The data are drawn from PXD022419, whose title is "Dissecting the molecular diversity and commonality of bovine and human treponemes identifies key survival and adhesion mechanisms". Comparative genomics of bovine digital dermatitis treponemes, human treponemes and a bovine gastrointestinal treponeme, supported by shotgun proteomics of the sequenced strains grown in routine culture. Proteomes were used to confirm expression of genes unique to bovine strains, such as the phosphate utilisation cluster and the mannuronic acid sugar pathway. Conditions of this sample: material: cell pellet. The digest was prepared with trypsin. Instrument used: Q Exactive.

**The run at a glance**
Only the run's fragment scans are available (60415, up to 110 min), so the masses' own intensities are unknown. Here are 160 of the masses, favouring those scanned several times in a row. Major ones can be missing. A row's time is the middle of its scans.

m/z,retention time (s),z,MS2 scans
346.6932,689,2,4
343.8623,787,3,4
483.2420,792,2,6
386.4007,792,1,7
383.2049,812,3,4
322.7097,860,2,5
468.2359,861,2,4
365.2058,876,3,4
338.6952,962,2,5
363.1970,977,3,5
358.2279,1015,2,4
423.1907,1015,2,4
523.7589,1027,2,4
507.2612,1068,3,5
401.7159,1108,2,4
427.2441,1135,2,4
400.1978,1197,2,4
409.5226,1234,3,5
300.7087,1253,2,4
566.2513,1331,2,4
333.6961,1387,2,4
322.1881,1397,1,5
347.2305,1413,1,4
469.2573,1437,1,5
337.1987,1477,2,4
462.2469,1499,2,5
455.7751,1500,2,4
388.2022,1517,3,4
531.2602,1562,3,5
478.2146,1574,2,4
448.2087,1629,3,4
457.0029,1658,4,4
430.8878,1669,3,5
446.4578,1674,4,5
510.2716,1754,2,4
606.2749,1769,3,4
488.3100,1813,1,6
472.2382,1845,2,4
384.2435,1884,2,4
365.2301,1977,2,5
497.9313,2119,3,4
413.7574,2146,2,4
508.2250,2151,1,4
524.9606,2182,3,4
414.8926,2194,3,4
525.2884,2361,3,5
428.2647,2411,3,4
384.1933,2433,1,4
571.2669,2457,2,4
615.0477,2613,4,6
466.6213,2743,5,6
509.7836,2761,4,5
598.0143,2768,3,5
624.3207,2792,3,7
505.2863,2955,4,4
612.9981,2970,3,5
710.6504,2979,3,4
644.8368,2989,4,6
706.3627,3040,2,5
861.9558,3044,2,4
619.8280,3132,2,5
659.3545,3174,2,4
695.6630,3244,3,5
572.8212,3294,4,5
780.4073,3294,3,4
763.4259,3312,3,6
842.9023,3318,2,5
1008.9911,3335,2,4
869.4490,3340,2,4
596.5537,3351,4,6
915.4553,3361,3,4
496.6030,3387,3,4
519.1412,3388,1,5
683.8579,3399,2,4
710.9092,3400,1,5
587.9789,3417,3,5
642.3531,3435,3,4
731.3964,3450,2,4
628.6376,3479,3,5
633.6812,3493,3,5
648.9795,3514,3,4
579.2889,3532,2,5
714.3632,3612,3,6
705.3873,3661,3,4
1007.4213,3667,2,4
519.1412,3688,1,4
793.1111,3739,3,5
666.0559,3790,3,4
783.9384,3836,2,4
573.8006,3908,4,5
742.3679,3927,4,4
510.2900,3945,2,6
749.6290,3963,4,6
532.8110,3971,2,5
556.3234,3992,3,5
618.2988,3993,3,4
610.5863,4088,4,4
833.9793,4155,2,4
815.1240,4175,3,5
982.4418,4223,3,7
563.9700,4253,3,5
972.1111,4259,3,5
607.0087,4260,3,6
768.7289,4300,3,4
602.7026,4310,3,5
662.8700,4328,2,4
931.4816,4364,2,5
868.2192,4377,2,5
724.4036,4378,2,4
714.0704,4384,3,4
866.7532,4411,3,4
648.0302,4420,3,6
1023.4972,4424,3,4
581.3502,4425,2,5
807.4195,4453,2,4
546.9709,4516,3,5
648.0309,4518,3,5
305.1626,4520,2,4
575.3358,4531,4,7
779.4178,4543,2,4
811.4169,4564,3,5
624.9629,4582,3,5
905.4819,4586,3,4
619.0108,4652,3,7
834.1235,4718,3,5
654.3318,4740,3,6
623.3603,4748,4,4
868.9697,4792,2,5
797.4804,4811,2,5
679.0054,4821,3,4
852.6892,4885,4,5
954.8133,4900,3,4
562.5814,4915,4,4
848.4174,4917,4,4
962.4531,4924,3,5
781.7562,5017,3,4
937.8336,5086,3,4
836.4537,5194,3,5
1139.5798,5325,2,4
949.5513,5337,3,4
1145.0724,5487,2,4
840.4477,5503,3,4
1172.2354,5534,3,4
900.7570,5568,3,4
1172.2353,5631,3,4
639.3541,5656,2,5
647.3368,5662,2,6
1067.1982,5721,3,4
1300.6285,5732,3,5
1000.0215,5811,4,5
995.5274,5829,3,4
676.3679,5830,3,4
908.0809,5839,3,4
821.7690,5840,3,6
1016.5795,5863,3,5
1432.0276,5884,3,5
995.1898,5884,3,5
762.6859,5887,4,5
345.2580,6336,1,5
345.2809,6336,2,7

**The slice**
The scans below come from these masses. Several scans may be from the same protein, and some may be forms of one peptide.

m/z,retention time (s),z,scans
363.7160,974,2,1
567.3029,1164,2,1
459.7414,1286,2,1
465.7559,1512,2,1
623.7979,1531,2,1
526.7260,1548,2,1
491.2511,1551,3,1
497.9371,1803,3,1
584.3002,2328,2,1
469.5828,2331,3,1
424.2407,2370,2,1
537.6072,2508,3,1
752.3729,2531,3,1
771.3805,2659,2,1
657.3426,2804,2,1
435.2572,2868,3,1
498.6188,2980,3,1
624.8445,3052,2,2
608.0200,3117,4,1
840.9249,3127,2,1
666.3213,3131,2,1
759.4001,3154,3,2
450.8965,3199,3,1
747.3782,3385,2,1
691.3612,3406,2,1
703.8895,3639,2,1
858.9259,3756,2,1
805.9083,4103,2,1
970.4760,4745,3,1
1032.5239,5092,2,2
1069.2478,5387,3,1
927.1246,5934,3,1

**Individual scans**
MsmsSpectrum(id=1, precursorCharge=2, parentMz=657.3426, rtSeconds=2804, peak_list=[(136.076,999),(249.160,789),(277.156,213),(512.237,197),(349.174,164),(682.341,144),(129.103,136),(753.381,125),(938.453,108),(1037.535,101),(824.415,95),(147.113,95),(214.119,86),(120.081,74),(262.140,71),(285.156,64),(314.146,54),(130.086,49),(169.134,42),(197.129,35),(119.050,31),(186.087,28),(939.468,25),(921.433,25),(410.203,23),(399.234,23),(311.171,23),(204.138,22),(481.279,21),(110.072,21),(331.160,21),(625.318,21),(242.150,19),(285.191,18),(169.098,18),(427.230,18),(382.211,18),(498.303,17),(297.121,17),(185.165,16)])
Top candidate: YIVNAAGLYSDK
Confidence in the match: very strong, 99%
Protein: FAD dependent oxidoreductase (FUT82_04420, A0A0B7GTD3, Treponema phagedenis)
Fragment matches:
y1-H2O	129.10
y1-NH3	130.09
imm(Y)	136.08
y1	147.11
int. NA	186.09
int. VN	214.12
int. AGL	242.15
a2	249.16
y2	262.14
b2	277.16
int. VNA	285.16
int. NAAG	314.15
y3-H2O	331.16
y3	349.17
y4	512.24
y5	625.32
y6	682.34
y7	753.38
y8	824.42
y9-NH3	921.43
y9	938.45
y10	1037.54

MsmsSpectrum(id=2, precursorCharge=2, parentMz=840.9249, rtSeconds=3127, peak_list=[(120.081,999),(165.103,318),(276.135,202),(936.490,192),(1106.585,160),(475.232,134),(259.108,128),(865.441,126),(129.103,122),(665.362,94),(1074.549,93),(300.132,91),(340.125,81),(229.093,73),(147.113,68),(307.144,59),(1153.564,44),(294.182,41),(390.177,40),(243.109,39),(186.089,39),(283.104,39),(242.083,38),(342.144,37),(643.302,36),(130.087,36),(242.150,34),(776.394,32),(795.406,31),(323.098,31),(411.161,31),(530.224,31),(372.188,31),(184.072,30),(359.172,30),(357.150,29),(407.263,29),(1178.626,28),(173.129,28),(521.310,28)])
Top candidate: FQNNAGLAAEGSNLFK
Confidence in the match: very strong, 99%
Protein: Flagellar basal-body rod protein FlgG (flgG, A0A0B7GX41, Treponema phagedenis)
Fragment matches:
imm(F)	120.08
y1-H2O	129.10
y1-NH3	130.09
y1	147.11
int. NA	186.09
int. NN	229.09
int. AGL	242.15
int. QN	243.11
b2-NH3	259.11
b2	276.14
y2	294.18
int. NNA	300.13
int. QNN	357.15
int. GSNL	372.19
b3	390.18
y3	407.26
y4	521.31
y6	665.36
y7-H2O	776.39
y8	865.44
y9	936.49
y11	1106.59

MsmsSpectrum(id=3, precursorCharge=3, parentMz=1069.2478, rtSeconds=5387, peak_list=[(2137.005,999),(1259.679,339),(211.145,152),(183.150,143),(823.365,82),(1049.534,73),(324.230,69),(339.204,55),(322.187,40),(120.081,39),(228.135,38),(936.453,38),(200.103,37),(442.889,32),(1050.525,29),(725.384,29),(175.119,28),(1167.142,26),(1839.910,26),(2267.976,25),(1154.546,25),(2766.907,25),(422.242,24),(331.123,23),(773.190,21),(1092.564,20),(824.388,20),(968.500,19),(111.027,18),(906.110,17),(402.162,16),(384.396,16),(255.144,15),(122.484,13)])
Top candidate: LNEEPLQTLAPLIAQSDIPILLNSNGEFR
Confidence in the match: strong, 90%
Protein: Inner membrane protein CreD (FUT82_03580, A0A0B7GZY7, Treponema phagedenis)
Fragment matches:
imm(F)	120.08
y1	175.12
b2	228.14
y2	322.19
int. PLI	324.23
int. QSD	331.12
int. PLQ	339.20
int. AQSD	402.16
y7	823.37
y8	936.45
y9	1049.53
b10-NH3	1092.56
y11	1259.68

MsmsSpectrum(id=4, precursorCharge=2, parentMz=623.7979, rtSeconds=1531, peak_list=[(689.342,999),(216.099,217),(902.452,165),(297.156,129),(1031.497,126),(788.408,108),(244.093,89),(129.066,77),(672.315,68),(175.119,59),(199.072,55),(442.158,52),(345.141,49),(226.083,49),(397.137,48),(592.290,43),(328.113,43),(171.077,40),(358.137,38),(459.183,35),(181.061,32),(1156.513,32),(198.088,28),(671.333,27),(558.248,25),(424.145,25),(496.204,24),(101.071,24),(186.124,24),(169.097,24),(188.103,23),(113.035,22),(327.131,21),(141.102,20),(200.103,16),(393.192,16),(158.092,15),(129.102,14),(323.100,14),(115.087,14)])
Top candidate: TNENVPAQMSR
Confidence in the match: very strong, 99%
Protein: Phosphonopyruvate decarboxylase (aepY, A0AAE6M8U1, Treponema phagedenis)
Fragment matches:
imm(Q)	101.07
int. PA-CO	141.10
y1-NH3	158.09
int. PA	169.10
y1	175.12
a2	188.10
b2-H2O	198.09
b2-NH3	199.07
int. AQ	200.10
b2	216.10
int. NE-H2O	226.08
int. NE	244.09
int. PAQ	297.16
b3-H2O	327.13
b3-NH3	328.11
b3	345.14
int. NEN	358.14
y3	393.19
b4-NH3	442.16
b4	459.18
b5	558.25
y5	592.29
y6-H2O	671.33
y6-NH3	672.32
y6	689.34
y7	788.41
y8	902.45
y9	1031.50

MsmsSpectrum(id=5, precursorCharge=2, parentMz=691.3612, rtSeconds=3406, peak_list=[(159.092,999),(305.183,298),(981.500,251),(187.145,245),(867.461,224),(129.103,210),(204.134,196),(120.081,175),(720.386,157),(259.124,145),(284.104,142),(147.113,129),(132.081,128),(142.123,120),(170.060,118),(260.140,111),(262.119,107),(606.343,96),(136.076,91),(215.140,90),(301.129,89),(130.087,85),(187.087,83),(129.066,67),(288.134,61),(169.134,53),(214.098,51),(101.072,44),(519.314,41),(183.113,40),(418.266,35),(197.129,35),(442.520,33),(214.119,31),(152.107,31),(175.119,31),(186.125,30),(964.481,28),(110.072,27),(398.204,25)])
Top candidate: LTWNFNSTITGK
Confidence in the match: very strong, 99%
Protein: Inner membrane protein CreD (FUT82_03580, A0A0B7GZY7, Treponema phagedenis)
Fragment matches:
imm(F)	120.08
y1-H2O	129.10
y1-NH3	130.09
y1	147.11
imm(W)	159.09
y2-H2O	186.13
a2	187.15
b2-H2O	197.13
y2	204.13
b2	215.14
int. TW-CO	260.14
int. NF	262.12
int. TW	288.13
int. WN	301.13
y3	305.18
y4	418.27
y5	519.31
y6	606.34
y7	720.39
y8	867.46
y9-NH3	964.48
y9	981.50

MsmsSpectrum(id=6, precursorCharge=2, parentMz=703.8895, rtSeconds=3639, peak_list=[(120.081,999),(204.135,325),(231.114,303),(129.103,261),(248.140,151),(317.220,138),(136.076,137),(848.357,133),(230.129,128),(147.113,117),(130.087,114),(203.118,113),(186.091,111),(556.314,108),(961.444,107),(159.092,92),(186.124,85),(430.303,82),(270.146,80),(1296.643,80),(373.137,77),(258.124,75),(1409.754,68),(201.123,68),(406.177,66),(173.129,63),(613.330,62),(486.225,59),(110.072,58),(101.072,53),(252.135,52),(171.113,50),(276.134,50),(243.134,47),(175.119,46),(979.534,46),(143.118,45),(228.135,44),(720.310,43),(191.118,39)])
Top candidate: LSSVIFFGPPGTGK
Confidence in the match: strong, 90%
Protein: Replication-associated recombination protein A (FUT82_16340, A0AAE6IWQ5, Treponema phagedenis)
Fragment matches:
imm(F)	120.08
y1-H2O	129.10
y1-NH3	130.09
y1	147.11
a2	173.13
y2-H2O	186.12
b2	201.12
y2	204.14
int. GPP	252.14
b3-H2O	270.15
y6	556.31
y7	613.33

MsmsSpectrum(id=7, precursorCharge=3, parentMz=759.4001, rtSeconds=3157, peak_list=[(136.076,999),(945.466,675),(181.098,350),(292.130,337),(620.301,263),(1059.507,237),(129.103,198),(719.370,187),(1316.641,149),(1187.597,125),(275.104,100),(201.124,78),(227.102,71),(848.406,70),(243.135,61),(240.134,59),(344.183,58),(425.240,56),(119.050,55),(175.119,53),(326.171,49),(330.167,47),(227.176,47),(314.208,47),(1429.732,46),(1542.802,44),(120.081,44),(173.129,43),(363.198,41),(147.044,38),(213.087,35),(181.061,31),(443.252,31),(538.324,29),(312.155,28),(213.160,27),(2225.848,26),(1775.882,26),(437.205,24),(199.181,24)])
Top candidate: YQLETVLLEKNPEVGAETSR
Confidence in the match: very strong, 99%
Protein: FAD dependent oxidoreductase (FUT82_04420, A0A0B7GTD3, Treponema phagedenis)
Fragment matches:
imm(Y)	136.08
int. TV-CO	173.13
y1	175.12
int. LL-CO	199.18
int. TV	201.12
int. VL	213.16
int. PE	227.10
int. LL	227.18
int. LE	243.14
b2-NH3	275.10
b2	292.13
int. ETV-H2O	312.16
int. TVL	314.21
int. PEV	326.17
int. ETV	330.17
int. LET	344.18
y3	363.20
int. LETV	443.25
y6	620.30
y7	719.37
y8	848.41
y9	945.47
y10	1059.51
y11	1187.60
y12	1316.64
y13	1429.73
y14	1542.80

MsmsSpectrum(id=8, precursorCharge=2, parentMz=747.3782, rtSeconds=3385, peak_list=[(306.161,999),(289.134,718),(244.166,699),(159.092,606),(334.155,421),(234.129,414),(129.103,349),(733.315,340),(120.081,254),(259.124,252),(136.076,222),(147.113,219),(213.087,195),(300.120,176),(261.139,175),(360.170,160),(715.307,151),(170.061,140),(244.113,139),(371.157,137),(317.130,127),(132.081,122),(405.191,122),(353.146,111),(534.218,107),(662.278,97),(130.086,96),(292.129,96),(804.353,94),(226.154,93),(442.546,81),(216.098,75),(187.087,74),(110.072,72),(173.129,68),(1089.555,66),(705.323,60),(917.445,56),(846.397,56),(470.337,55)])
Top candidate: WFAPDSAYGAAIPK
Confidence in the match: strong, 90%
Protein: Replication-associated recombination protein A (FUT82_16340, A0AAE6IWQ5, Treponema phagedenis)
Fragment matches:
imm(F)	120.08
y1-H2O	129.10
y1-NH3	130.09
imm(Y)	136.08
y1	147.11
imm(W)	159.09
int. PD	213.09
y2-H2O	226.15
y2	244.17
int. AYG	292.13
int. PDS	300.12
a2	306.16
b2	334.16
int. APDS	371.16
b3	405.19
int. PDSAY	534.22
y11	1089.56

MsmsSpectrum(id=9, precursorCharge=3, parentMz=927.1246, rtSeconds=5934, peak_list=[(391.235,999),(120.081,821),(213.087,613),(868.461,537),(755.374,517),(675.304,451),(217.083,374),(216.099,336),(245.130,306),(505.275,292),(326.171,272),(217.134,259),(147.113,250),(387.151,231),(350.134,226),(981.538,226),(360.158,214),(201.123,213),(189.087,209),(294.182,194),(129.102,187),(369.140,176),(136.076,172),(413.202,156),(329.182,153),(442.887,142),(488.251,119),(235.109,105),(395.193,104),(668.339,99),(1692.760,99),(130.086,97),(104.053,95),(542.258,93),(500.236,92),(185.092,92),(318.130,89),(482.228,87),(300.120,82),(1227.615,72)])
Top candidate: SETSISQLFPDLSFDMLLSYNPFK
Confidence in the match: strong, 90%
Protein: Replication-associated recombination protein A (FUT82_16340, A0AAE6IWQ5, Treponema phagedenis)
Fragment matches:
imm(M)	104.05
imm(F)	120.08
y1-H2O	129.10
y1-NH3	130.09
imm(Y)	136.08
y1	147.11
int. PD-CO	185.09
a2	189.09
int. SI	201.12
int. PD	213.09
int. SQ	216.10
b2	217.08
int. FP-CO	217.13
int. SF	235.11
int. FP	245.13
y2	294.18
b3-H2O	300.12
b3	318.13
int. PDL	326.17
int. ISQ	329.18
int. SFD	350.13
int. FPD	360.16
b4-H2O	387.15
y3	391.24
int. PDLS	413.20
y4-NH3	488.25
b5-H2O	500.24
y4	505.28
y5	668.34
int. PDLSFD	675.30
y6	755.37
y7	868.46
y8	981.54
y10	1227.62

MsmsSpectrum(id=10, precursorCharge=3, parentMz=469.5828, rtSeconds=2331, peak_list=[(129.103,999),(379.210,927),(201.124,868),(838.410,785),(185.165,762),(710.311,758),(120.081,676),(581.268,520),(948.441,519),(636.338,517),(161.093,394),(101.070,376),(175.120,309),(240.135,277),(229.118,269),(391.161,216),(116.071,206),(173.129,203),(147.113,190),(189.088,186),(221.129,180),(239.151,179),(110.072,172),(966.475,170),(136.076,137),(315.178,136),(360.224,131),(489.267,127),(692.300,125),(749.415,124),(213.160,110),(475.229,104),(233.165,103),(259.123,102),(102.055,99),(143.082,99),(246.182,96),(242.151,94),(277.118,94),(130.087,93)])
Top candidate: VLDIQKESDGFR
Confidence in the match: very strong, 99%
Protein: FAD dependent oxidoreductase (FUT82_04420, A0A0B7GTD3, Treponema phagedenis)
Fragment matches:
imm(Q)	101.07
imm(E)	102.06
imm(F)	120.08
y1	175.12
a2	185.17
int. LD-CO	201.12
b2	213.16
int. LD	229.12
int. IQ	242.15
y3	379.21
y8-NH3²⁺	475.23
y5	581.27
y6-H2O	692.30
y6	710.31
y7	838.41
y8	966.48

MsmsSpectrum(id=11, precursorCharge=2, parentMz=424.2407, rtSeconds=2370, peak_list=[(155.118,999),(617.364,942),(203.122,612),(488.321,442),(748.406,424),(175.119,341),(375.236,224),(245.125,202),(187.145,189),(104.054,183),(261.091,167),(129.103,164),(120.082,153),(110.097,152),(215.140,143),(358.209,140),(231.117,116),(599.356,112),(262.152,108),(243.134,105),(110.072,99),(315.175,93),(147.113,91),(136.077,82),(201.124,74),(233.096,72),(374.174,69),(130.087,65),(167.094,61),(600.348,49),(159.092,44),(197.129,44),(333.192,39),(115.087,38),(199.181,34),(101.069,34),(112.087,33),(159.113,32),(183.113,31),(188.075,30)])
Top candidate: VMEILSR
Confidence in the match: very strong, 98%
Protein: FAD dependent oxidoreductase (FUT82_04420, A0A0B7GTD3, Treponema phagedenis)
Fragment matches:
imm(M)	104.05
imm(R-NH3)	112.09
y1	175.12
int. LS-H2O	183.11
int. LS	201.12
a2	203.12
int. EI-CO	215.14
b2	231.12
int. ME-CO	233.10
int. EI	243.13
y2-NH3	245.13
int. ME	261.09
y2	262.15
y3-NH3	358.21
int. MEI	374.17
y3	375.24
y4	488.32
y5-H2O	599.36
y5	617.36
y6	748.41

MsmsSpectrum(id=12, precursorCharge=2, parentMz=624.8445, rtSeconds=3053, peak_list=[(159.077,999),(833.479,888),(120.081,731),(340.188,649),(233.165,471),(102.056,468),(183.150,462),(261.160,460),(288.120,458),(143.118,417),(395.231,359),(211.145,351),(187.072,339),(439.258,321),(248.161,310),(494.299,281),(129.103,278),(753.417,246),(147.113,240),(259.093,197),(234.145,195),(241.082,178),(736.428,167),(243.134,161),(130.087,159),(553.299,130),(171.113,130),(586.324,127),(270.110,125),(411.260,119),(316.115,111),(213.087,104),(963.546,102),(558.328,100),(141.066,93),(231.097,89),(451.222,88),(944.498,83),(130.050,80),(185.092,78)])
Top candidate: AVDPISIYGVSK
Confidence in the match: strong, 90%
Protein: Polysaccharide biosynthesis protein (FUT82_03130, A0A0B7GR84, Treponema phagedenis)
Fragment matches:
y1-H2O	129.10
y1-NH3	130.09
a2	143.12
y1	147.11
b2	171.11
y2	234.15
y5	553.30
y7	753.42
y9	963.55
Likely also present: TGEEPLEVFTK, charge 2, m/z 625.32; its peaks: b2 159.08, y2 248.16, b3 288.12, y3 395.23, y4 494.30, y6 736.43, y7 833.48

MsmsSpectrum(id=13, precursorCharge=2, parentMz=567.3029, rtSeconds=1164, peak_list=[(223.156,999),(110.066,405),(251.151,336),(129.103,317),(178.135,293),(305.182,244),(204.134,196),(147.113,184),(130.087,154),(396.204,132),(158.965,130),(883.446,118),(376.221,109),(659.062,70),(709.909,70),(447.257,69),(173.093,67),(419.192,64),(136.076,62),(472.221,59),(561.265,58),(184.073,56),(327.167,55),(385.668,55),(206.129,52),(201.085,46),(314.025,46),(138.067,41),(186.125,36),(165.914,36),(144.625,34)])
Top candidate: HIYTTAAATGK
Confidence in the match: very strong, 99%
Protein: CoA-acylating methylmalonate-semialdehyde dehydrogenase (iolA, A0A0B7GY41, Treponema phagedenis)
Fragment matches:
y1-H2O	129.10
y1-NH3	130.09
imm(Y)	136.08
y1	147.11
int. TA	173.09
y2-H2O	186.13
y2	204.13
a2	223.16
b2	251.15
y3	305.18
y4	376.22
b3-H2O	396.20
y5	447.26
y9	883.45

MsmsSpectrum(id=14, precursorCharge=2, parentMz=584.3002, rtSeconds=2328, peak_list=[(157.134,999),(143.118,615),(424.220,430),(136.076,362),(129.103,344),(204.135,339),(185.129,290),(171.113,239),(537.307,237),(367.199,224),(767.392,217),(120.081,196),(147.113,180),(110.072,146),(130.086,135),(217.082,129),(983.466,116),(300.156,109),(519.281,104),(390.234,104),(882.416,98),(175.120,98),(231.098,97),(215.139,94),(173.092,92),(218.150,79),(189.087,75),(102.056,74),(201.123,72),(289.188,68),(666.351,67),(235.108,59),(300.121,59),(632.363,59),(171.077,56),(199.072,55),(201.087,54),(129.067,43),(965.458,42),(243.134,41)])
Top candidate: ALTDTELGYGK
Confidence in the match: very strong, 99%
Protein: Replication-associated recombination protein A (FUT82_16340, A0AAE6IWQ5, Treponema phagedenis)
Fragment matches:
imm(E)	102.06
y1-H2O	129.10
y1-NH3	130.09
imm(Y)	136.08
y1	147.11
a2	157.13
b2	185.13
int. TD-CO	189.09
int. TD-H2O	199.07
y2	204.14
int. LT	215.14
int. TD	217.08
int. TE	231.10
int. EL	243.13
y3	367.20
y4	424.22
y5	537.31
y6	666.35
y7	767.39
y8	882.42
y9-H2O	965.46
y9	983.47
Likely also present: AVEAYIETAAK, charge 2, m/z 583.31; its peaks: b2 171.11, y2 218.15, y3 289.19, b3 300.16, y4 390.23, y5 519.28, y6 632.36

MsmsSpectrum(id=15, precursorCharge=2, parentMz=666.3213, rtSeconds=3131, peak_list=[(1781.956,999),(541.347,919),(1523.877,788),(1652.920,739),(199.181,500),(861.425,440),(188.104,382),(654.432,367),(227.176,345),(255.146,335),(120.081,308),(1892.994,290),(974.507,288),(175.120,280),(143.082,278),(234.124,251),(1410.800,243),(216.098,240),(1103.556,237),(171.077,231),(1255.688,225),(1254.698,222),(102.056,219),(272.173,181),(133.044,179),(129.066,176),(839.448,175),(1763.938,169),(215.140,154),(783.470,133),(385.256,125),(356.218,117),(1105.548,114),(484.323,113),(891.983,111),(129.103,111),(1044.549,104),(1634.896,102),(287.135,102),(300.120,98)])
Top candidate: NFC(cam)AYLTDTVK
Confidence in the match: weak, 60%
Alternative assignments: other (weak, 40%)
Protein: Phosphonopyruvate decarboxylase (aepY, A0AAE6M8U1, Treponema phagedenis), if the peptide is right
Fragment matches:
imm(F)	120.08
y1-H2O	129.10
imm(C(cam))	133.04
a2	234.12
y7	839.45
Likely also present: LLELGMQQEIR, charge 2, m/z 665.37; its peaks: y1 175.12, b2 227.18, b3 356.22, y7 861.43, y8 974.51, y9 1103.56

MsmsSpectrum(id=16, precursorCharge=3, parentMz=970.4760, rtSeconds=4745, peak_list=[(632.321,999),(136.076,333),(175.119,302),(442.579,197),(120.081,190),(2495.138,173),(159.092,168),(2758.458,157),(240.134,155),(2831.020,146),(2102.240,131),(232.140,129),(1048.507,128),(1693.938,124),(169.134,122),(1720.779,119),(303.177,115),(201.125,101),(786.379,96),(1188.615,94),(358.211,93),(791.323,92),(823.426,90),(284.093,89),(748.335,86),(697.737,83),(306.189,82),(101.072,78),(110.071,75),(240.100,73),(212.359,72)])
Top candidate: GSIFPLFMEQIQC(cam)GGPVTVTDPQMTR
Confidence in the match: weak, 60%
Alternative assignments: other (weak, 40%)
Protein: Polysaccharide biosynthesis protein (FUT82_03130, A0A0B7GR84, Treponema phagedenis), if the peptide is right
Fragment matches:
imm(Q)	101.07
imm(F)	120.08
y1	175.12
b3-H2O	240.13
int. IFP	358.21
y5	632.32
y9	1048.51

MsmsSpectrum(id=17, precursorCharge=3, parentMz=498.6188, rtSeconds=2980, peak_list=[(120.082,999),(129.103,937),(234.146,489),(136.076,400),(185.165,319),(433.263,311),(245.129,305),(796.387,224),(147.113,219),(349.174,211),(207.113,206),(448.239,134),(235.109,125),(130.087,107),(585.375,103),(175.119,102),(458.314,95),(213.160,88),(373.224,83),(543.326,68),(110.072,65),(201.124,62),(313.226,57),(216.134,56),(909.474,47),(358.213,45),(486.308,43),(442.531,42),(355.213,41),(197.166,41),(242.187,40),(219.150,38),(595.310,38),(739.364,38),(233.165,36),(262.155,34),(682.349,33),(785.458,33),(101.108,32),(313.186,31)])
Top candidate: VLKPFIGGSFVDSK
Confidence in the match: very strong, 99%
Protein: CoA-acylating methylmalonate-semialdehyde dehydrogenase (iolA, A0A0B7GY41, Treponema phagedenis)
Fragment matches:
imm(K)	101.11
imm(F)	120.08
y1-H2O	129.10
y1-NH3	130.09
y1	147.11
a2	185.17
int. SF-CO	207.11
b2	213.16
y2-H2O	216.13
y2	234.15
int. SF	235.11
int. LK	242.19
int. PF	245.13
y3	349.17
int. PFI	358.21
int. KPF	373.22
y4	448.24
int. LKPF	486.31
b5	585.38
y5	595.31
y6	682.35
y7	739.36
y8	796.39
y9	909.47

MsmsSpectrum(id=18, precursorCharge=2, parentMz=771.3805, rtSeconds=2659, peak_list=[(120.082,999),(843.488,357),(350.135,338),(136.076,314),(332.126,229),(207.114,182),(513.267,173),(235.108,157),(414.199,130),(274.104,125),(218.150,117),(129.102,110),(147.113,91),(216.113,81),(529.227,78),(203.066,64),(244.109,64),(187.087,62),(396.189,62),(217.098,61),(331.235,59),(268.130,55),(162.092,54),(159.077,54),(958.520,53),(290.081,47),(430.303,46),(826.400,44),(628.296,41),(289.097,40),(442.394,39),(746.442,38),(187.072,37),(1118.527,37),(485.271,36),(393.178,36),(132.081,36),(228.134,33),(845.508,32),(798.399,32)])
Top candidate: FSDAYDPSTGAVIAK
Confidence in the match: very strong, 99%
Protein: CoA-acylating methylmalonate-semialdehyde dehydrogenase (iolA, A0A0B7GY41, Treponema phagedenis)
Fragment matches:
imm(F)	120.08
y1-H2O	129.10
imm(Y)	136.08
y1	147.11
int. TG	159.08
int. DA	187.07
int. SD	203.07
a2	207.11
b2-H2O	217.10
y2	218.15
int. GAV	228.13
b2	235.11
int. SDA	274.10
y3	331.24
b3-H2O	332.13
b3	350.14
int. PSTGA	414.20
y4	430.30
int. PSTGAV	513.27
y8	746.44
y9	843.49
y10	958.52

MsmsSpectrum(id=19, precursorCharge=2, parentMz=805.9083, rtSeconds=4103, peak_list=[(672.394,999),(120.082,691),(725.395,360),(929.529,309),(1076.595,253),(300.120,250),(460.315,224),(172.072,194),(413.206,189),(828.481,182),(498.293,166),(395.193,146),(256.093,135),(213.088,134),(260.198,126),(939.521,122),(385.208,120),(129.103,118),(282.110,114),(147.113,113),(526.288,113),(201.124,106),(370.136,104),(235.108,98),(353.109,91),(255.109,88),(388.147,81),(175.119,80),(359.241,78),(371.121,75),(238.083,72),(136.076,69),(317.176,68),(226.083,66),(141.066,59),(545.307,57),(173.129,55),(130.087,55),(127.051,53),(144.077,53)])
Top candidate: NGTDFFTGVPDSLLK
Confidence in the match: very strong, 99%
Protein: Phosphonopyruvate decarboxylase (aepY, A0AAE6M8U1, Treponema phagedenis)
Fragment matches:
imm(F)	120.08
y1-H2O	129.10
y1-NH3	130.09
a2	144.08
y1	147.11
b2	172.07
int. SL-CO	173.13
int. SL	201.12
int. PD	213.09
b3-H2O	255.11
b3-NH3	256.09
y2	260.20
int. PDS-H2O	282.11
int. PDS	300.12
b4-H2O	370.14
b4-NH3	371.12
b4	388.15
int. PDSL	413.21
y4	460.32
int. PDSLL	526.29
y6	672.39
y8	828.48
y9	929.53
y10	1076.60

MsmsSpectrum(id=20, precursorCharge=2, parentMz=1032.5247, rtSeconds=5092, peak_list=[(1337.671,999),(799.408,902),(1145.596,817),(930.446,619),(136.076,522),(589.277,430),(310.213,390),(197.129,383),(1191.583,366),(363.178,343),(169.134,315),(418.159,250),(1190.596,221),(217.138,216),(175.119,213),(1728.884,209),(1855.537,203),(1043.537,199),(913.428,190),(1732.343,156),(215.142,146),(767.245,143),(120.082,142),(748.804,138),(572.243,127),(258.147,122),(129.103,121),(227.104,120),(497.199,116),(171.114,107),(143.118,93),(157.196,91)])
Top candidate: TSNDPVLFFIMPIPEGMR
Confidence in the match: very strong, 99%
Protein: Isoamylase (FUT82_11675, A0A0B7GW60, Treponema phagedenis)
Fragment matches:
imm(F)	120.08
int. PV-CO	169.13
y1	175.12
int. PV	197.13
int. PE	227.10
int. PVL	310.21
y3	363.18
b4	418.16
b5-H2O	497.20
y5-NH3	572.24
y5	589.28
y7	799.41
y8-NH3	913.43
y8	930.45
y9	1043.54
y10	1190.60
y11	1337.67

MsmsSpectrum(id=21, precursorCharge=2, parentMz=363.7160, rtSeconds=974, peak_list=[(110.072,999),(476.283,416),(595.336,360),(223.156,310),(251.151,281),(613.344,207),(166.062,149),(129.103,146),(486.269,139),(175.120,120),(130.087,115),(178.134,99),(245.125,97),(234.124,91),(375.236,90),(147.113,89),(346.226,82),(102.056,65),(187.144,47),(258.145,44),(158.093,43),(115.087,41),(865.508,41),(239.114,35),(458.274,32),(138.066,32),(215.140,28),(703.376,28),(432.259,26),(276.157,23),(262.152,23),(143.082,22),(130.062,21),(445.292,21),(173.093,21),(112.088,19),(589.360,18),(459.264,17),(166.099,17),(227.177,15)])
Top candidate: unknown

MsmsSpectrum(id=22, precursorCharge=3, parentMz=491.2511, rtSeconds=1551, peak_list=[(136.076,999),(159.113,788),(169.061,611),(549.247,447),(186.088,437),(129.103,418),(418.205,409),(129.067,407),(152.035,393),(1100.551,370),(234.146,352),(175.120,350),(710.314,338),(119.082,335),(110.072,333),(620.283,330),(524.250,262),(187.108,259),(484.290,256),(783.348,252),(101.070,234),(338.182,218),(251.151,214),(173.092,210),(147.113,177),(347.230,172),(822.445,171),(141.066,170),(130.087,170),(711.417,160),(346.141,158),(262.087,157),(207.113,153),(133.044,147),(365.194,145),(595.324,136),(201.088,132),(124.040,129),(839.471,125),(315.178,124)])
Top candidate: unassigned

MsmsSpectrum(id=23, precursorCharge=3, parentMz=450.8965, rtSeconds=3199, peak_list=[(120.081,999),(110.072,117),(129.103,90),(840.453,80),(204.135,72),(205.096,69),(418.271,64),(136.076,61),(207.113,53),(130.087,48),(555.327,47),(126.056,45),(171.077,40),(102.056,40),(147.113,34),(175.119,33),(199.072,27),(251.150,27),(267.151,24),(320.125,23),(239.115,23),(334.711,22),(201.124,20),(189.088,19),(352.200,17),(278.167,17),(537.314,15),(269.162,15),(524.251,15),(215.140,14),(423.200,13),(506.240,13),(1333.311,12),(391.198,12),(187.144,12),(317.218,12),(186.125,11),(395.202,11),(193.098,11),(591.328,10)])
Top candidate: ESFFGDLHTLGK
Confidence in the match: very strong, 99%
Protein: CoA-acylating methylmalonate-semialdehyde dehydrogenase (iolA, A0A0B7GY41, Treponema phagedenis)
Fragment matches:
a1	102.06
imm(H)	110.07
imm(F)	120.08
y1-H2O	129.10
y1-NH3	130.09
y1	147.11
y2-H2O	186.13
int. TL-CO	187.14
a2	189.09
b2-H2O	199.07
y4-NH3²⁺	201.12
y2	204.14
int. FG	205.10
int. TL	215.14
int. HT	239.12
int. LH	251.15
y5-H2O²⁺	269.16
y5²⁺	278.17
y3	317.22
int. FGD	320.13
y6²⁺	334.71
int. LHT	352.20
y4	418.27
int. GDLH	423.20
y5-H2O	537.31
y5	555.33
y8	840.45

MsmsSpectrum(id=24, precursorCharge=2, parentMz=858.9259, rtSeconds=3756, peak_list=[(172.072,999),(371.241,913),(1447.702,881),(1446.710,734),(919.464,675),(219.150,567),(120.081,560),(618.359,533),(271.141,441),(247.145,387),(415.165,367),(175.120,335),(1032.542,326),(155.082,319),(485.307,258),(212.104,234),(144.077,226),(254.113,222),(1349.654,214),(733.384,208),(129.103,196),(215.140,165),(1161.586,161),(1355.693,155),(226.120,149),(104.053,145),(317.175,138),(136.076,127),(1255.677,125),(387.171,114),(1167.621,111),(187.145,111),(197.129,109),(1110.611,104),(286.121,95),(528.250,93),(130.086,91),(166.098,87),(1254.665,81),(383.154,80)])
Top candidate: NGVPGMEIWDTQTLR
Confidence in the match: very strong, 99%
Protein: FAD dependent oxidoreductase (FUT82_04420, A0A0B7GTD3, Treponema phagedenis)
Fragment matches:
imm(M)	104.05
a2	144.08
int. PG	155.08
b2	172.07
y1	175.12
int. TL-CO	187.15
int. VP	197.13
int. TL	215.14
b3-NH3	254.11
b3	271.14
int. PGM	286.12
y3-H2O	371.24
int. PGME	415.17
int. PGMEI	528.25
y5	618.36
y6	733.38
y7	919.46
y8	1032.54
y9	1161.59
y11	1349.65
y12	1446.71
y12 isotope	1447.70

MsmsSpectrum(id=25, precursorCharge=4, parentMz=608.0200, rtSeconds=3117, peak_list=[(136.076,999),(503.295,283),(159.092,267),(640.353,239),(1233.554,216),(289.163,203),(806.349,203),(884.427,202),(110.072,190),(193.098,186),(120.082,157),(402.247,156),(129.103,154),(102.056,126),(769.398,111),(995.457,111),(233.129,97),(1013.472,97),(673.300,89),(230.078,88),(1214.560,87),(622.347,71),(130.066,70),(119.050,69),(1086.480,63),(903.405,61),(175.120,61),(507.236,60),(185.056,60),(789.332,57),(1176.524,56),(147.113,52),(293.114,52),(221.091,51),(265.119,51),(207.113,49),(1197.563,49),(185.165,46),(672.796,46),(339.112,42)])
Top candidate: not identified
Several fragments fit a peptide of similar m/z: DNWKFDPYEGYEDEHTIGGR, charge 4, m/z 607.77; its peaks: y1 175.12, b2 230.08, y3 289.16, y4 402.25, y5 503.30, y6 640.35, y7 769.40, b6 806.35, y8 884.43, b7 903.41, y10 1176.52, y11 1233.55

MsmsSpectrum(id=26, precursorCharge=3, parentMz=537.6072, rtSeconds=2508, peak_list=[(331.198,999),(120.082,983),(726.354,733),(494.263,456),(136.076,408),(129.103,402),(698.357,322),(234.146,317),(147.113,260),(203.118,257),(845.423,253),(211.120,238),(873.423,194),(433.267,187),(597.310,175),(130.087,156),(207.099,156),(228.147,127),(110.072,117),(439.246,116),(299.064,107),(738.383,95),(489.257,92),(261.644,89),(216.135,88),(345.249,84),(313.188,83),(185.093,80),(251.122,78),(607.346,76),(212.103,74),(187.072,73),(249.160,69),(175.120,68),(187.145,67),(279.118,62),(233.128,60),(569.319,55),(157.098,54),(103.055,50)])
Top candidate: ARPNTGEFMIYPSK
Confidence in the match: very strong, 99%
Protein: FAD dependent oxidoreductase (FUT82_04420, A0A0B7GTD3, Treponema phagedenis)
Fragment matches:
imm(F)	120.08
y1-H2O	129.10
y1-NH3	130.09
imm(Y)	136.08
y1	147.11
y3-H2O²⁺	157.10
int. PS	185.09
int. GE	187.07
b2-NH3	211.12
int. PN	212.10
y2-H2O	216.14
b2	228.15
y2	234.15
int. FM-CO	251.12
b5-H2O²⁺	261.64
int. FM	279.12
y3-H2O	313.19
y3	331.20
b4	439.25
y4	494.26
a6	569.32
b6	597.31
y5	607.35
a7	698.36
b7	726.35
y6	738.38
a8	845.42
b8	873.42

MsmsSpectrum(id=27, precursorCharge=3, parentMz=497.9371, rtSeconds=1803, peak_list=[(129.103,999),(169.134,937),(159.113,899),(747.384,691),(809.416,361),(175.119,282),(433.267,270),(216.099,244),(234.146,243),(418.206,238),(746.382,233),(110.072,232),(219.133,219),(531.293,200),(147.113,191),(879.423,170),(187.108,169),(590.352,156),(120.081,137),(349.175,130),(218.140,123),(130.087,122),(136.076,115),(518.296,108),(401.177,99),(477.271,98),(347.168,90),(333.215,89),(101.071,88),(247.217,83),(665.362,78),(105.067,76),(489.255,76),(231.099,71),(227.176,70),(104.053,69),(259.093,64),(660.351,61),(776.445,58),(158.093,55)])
Top candidate: TKEELDSVLKDSK
Confidence in the match: strong, 90%
Protein: Phosphonopyruvate decarboxylase (aepY, A0AAE6M8U1, Treponema phagedenis)
Fragment matches:
y1-H2O	129.10
y1-NH3	130.09
y1	147.11
y2	234.15
y3	349.18
y4	477.27
y5	590.35
y7	776.45
Likely also present: SVGSFGGASVK, charge 2, m/z 498.26; its peaks: b2 187.11, y3 333.22, y6 518.30, y7 665.36, y9 809.42

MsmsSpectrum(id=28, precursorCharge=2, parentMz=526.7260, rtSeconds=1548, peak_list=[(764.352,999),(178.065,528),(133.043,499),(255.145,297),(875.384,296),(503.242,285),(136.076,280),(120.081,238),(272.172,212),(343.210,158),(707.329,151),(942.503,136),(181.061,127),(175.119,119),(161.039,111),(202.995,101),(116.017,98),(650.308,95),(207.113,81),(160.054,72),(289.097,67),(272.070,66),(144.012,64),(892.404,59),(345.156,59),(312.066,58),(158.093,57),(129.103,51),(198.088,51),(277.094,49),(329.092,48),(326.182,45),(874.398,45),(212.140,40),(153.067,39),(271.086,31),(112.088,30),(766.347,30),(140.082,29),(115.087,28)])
Top candidate: C(cam)QGGFC(cam)APR
Confidence in the match: very strong, 99%
Protein: FAD dependent oxidoreductase (FUT82_04420, A0A0B7GTD3, Treponema phagedenis)
Fragment matches:
imm(R-NH3)	112.09
imm(F)	120.08
a1	133.04
y1-NH3	158.09
y1	175.12
y2-NH3	255.15
b2-H2O	271.09
b2-NH3	272.07
y2	272.17
b2	289.10
y3-NH3	326.18
b3-NH3	329.09
y3	343.21
y4	503.24
y5	650.31
y6	707.33
y7	764.35
y8-NH3	875.38
y8	892.40

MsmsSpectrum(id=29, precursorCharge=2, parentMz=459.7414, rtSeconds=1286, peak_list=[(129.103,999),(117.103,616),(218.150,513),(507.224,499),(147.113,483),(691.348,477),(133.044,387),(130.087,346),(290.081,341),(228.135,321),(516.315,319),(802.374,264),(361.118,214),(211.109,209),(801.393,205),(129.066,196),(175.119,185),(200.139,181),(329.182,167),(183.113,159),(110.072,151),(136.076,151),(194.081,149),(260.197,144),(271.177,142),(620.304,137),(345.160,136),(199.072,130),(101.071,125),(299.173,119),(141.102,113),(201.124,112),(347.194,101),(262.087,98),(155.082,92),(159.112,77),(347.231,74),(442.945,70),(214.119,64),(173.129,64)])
Top candidate: VQALC(cam)EAK
Confidence in the match: very strong, 99%
Protein: CoA-acylating methylmalonate-semialdehyde dehydrogenase (iolA, A0A0B7GY41, Treponema phagedenis)
Fragment matches:
imm(Q)	101.07
y1-H2O	129.10
y1-NH3	130.09
imm(C(cam))	133.04
y1	147.11
a2	200.14
y2-NH3	201.12
b2-NH3	211.11
y2	218.15
b2	228.14
int. C(cam)E-CO	262.09
a3	271.18
int. C(cam)E	290.08
b3	299.17
y3-H2O	329.18
int. ALC(cam)	345.16
y3	347.19
int. C(cam)EA	361.12
y4	507.22
y5	620.30
y6	691.35
y7-H2O	801.39
y7-NH3	802.37

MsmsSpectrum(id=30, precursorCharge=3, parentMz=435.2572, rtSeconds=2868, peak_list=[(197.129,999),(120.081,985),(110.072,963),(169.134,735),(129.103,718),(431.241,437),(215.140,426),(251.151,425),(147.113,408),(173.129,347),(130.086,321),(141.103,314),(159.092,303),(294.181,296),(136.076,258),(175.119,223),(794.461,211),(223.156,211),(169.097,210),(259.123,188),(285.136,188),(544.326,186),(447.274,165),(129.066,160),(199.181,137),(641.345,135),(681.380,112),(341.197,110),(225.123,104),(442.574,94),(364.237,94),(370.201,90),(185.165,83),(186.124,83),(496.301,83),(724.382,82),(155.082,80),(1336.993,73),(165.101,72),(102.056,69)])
Top candidate: ELAPVLHLHFK
Confidence in the match: very strong, 99%
Protein: FAD dependent oxidoreductase (FUT82_04420, A0A0B7GTD3, Treponema phagedenis)
Fragment matches:
a1	102.06
imm(H)	110.07
imm(F)	120.08
y1-H2O	129.10
y1-NH3	130.09
int. AP-CO	141.10
y1	147.11
int. AP	169.10
int. PV-CO	169.13
int. PV	197.13
a2	215.14
int. LH-CO	223.16
b2-H2O	225.12
int. LH	251.15
int. HF	285.14
y2	294.18
y5²⁺	341.20
int. LHL	364.24
y3	431.24
y7²⁺	447.27
y4	544.33
y5	681.38
y6	794.46

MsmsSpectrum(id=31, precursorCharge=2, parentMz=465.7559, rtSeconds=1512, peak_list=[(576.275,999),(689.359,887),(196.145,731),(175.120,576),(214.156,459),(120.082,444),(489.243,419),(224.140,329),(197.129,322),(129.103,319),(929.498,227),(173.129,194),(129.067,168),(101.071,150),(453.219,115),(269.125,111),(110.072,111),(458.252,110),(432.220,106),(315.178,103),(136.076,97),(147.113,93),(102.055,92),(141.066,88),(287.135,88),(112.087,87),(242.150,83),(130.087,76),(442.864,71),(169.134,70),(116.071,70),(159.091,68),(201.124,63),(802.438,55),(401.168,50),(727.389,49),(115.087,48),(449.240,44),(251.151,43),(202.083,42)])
Top candidate: QLLSGGAER
Confidence in the match: very strong, 99%
Protein: Polysaccharide biosynthesis protein (FUT82_03130, A0A0B7GR84, Treponema phagedenis)
Fragment matches:
a1	101.07
imm(E)	102.06
imm(R-NH3)	112.09
int. GA	129.07
int. LS-CO	173.13
y1	175.12
int. LS	201.12
int. SGG	202.08
a2	214.16
b2-H2O	224.14
b2	242.15
y2-NH3	287.14
y4	432.22
y5	489.24
y6	576.28
y7	689.36
y8	802.44

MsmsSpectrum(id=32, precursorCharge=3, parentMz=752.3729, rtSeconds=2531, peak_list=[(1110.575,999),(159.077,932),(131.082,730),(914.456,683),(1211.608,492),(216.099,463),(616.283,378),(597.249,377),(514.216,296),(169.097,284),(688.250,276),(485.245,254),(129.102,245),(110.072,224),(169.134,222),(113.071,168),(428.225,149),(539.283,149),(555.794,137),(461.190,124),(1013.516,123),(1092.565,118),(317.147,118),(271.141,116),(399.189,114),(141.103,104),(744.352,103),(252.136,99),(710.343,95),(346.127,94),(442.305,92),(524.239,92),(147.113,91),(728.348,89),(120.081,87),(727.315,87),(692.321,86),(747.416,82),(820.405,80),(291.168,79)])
Top candidate: SAGTPATEDTITPVGIQMGHGSK
Confidence in the match: very strong, 99%
Protein: Flagellar basal-body rod protein FlgG (flgG, A0A0B7GX41, Treponema phagedenis)
Fragment matches:
imm(H)	110.07
y1-H2O	129.10
a2	131.08
int. PA-CO	141.10
y1	147.11
b2	159.08
int. PA	169.10
b3	216.10
y3	291.17
b4	317.15
int. TED	346.13
int. PATE	399.19
y4	428.23
b6	485.25
int. PATED	514.22
y11²⁺	555.79
y6	616.28
y7-NH3	727.32
y7	744.35
y9	914.46
y10	1013.52
y11-H2O	1092.57
y11	1110.58
y12	1211.61

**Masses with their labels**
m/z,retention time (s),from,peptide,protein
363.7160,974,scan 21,unknown,-
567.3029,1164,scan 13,HIYTTAAATGK,iolA
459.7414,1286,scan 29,VQALC(cam)EAK,iolA
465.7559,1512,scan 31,QLLSGGAER,Polysaccharide biosynthesis protein (A0A0B7GR84)
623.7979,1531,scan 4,TNENVPAQMSR,aepY
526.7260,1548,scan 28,C(cam)QGGFC(cam)APR,FAD dependent oxidoreductase (A0A0B7GTD3)
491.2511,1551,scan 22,unknown,-
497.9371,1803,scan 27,TKEELDSVLKDSK,aepY
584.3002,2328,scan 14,ALTDTELGYGK,Replication-associated recombination protein A (A0AAE6IWQ5)
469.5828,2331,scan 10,VLDIQKESDGFR,FAD dependent oxidoreductase (A0A0B7GTD3)
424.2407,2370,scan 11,VMEILSR,FAD dependent oxidoreductase (A0A0B7GTD3)
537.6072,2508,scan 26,ARPNTGEFMIYPSK,FAD dependent oxidoreductase (A0A0B7GTD3)
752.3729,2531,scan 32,SAGTPATEDTITPVGIQMGHGSK,flgG
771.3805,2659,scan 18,FSDAYDPSTGAVIAK,iolA
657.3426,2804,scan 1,YIVNAAGLYSDK,FAD dependent oxidoreductase (A0A0B7GTD3)
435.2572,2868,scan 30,ELAPVLHLHFK,FAD dependent oxidoreductase (A0A0B7GTD3)
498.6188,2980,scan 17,VLKPFIGGSFVDSK,iolA
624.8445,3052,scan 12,AVDPISIYGVSK,Polysaccharide biosynthesis protein (A0A0B7GR84)
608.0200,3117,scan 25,unknown,-
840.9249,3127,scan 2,FQNNAGLAAEGSNLFK,flgG
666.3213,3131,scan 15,NFC(cam)AYLTDTVK (uncertain),"aepY, if the peptide is right"
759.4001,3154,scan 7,YQLETVLLEKNPEVGAETSR,FAD dependent oxidoreductase (A0A0B7GTD3)
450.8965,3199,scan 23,ESFFGDLHTLGK,iolA
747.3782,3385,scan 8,WFAPDSAYGAAIPK,Replication-associated recombination protein A (A0AAE6IWQ5)
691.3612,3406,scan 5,LTWNFNSTITGK,Inner membrane protein CreD (A0A0B7GZY7)
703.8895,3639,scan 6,LSSVIFFGPPGTGK,Replication-associated recombination protein A (A0AAE6IWQ5)
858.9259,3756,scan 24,NGVPGMEIWDTQTLR,FAD dependent oxidoreductase (A0A0B7GTD3)
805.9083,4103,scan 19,NGTDFFTGVPDSLLK,aepY
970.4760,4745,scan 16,GSIFPLFMEQIQC(cam)GGPVTVTDPQMTR (uncertain),"Polysaccharide biosynthesis protein (A0A0B7GR84), if the peptide is right"
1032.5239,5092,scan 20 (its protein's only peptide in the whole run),TSNDPVLFFIMPIPEGMR,Isoamylase (A0A0B7GW60) (rests on one peptide)
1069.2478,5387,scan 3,LNEEPLQTLAPLIAQSDIPILLNSNGEFR,Inner membrane protein CreD (A0A0B7GZY7)
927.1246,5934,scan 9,SETSISQLFPDLSFDMLLSYNPFK,Replication-associated recombination protein A (A0AAE6IWQ5)

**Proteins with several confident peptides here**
- Scans 1, 7, 10, 11, 24, 26, 28 and 30: 8 peptides of FAD dependent oxidoreductase (FUT82_04420, A0A0B7GTD3, Treponema phagedenis). These scans cover residues 23-42, 73-83, 110-124, 172-183, 195-206, 311-324 and 437-452 of its 480 residues.
- Scans 2 and 32: 2 peptides of Flagellar basal-body rod protein FlgG (flgG, A0A0B7GX41, Treponema phagedenis). These scans cover residues 51-73 and 180-195 of its 264 residues.
- Scans 3 and 5: 2 peptides of Inner membrane protein CreD (FUT82_03580, A0A0B7GZY7, Treponema phagedenis). These scans cover residues 147-175 and 237-248 of its 405 residues.
- Scans 4, 19 and 27: 3 peptides of Phosphonopyruvate decarboxylase (aepY, A0AAE6M8U1, Treponema phagedenis). These scans cover residues 14-28, 176-186 and 323-335 of its 378 residues. Scan 15 may belong here too.
- Scans 6, 8, 9 and 14: 4 peptides of Replication-associated recombination protein A (FUT82_16340, A0AAE6IWQ5, Treponema phagedenis). These scans cover residues 50-63, 178-188, 548-571 and 682-695 of its 732 residues.
- Scans 12 and 31: 2 peptides of Polysaccharide biosynthesis protein (FUT82_03130, A0A0B7GR84, Treponema phagedenis). These scans cover residues 165-173 and 280-291 of its 489 residues. Scan 16 may belong here too.
- Scans 13, 17, 18, 23 and 29: 5 peptides of CoA-acylating methylmalonate-semialdehyde dehydrogenase (iolA, A0A0B7GY41, Treponema phagedenis). These scans cover residues 6-19, 23-37, 236-246, 248-255 and 458-469 of its 503 residues.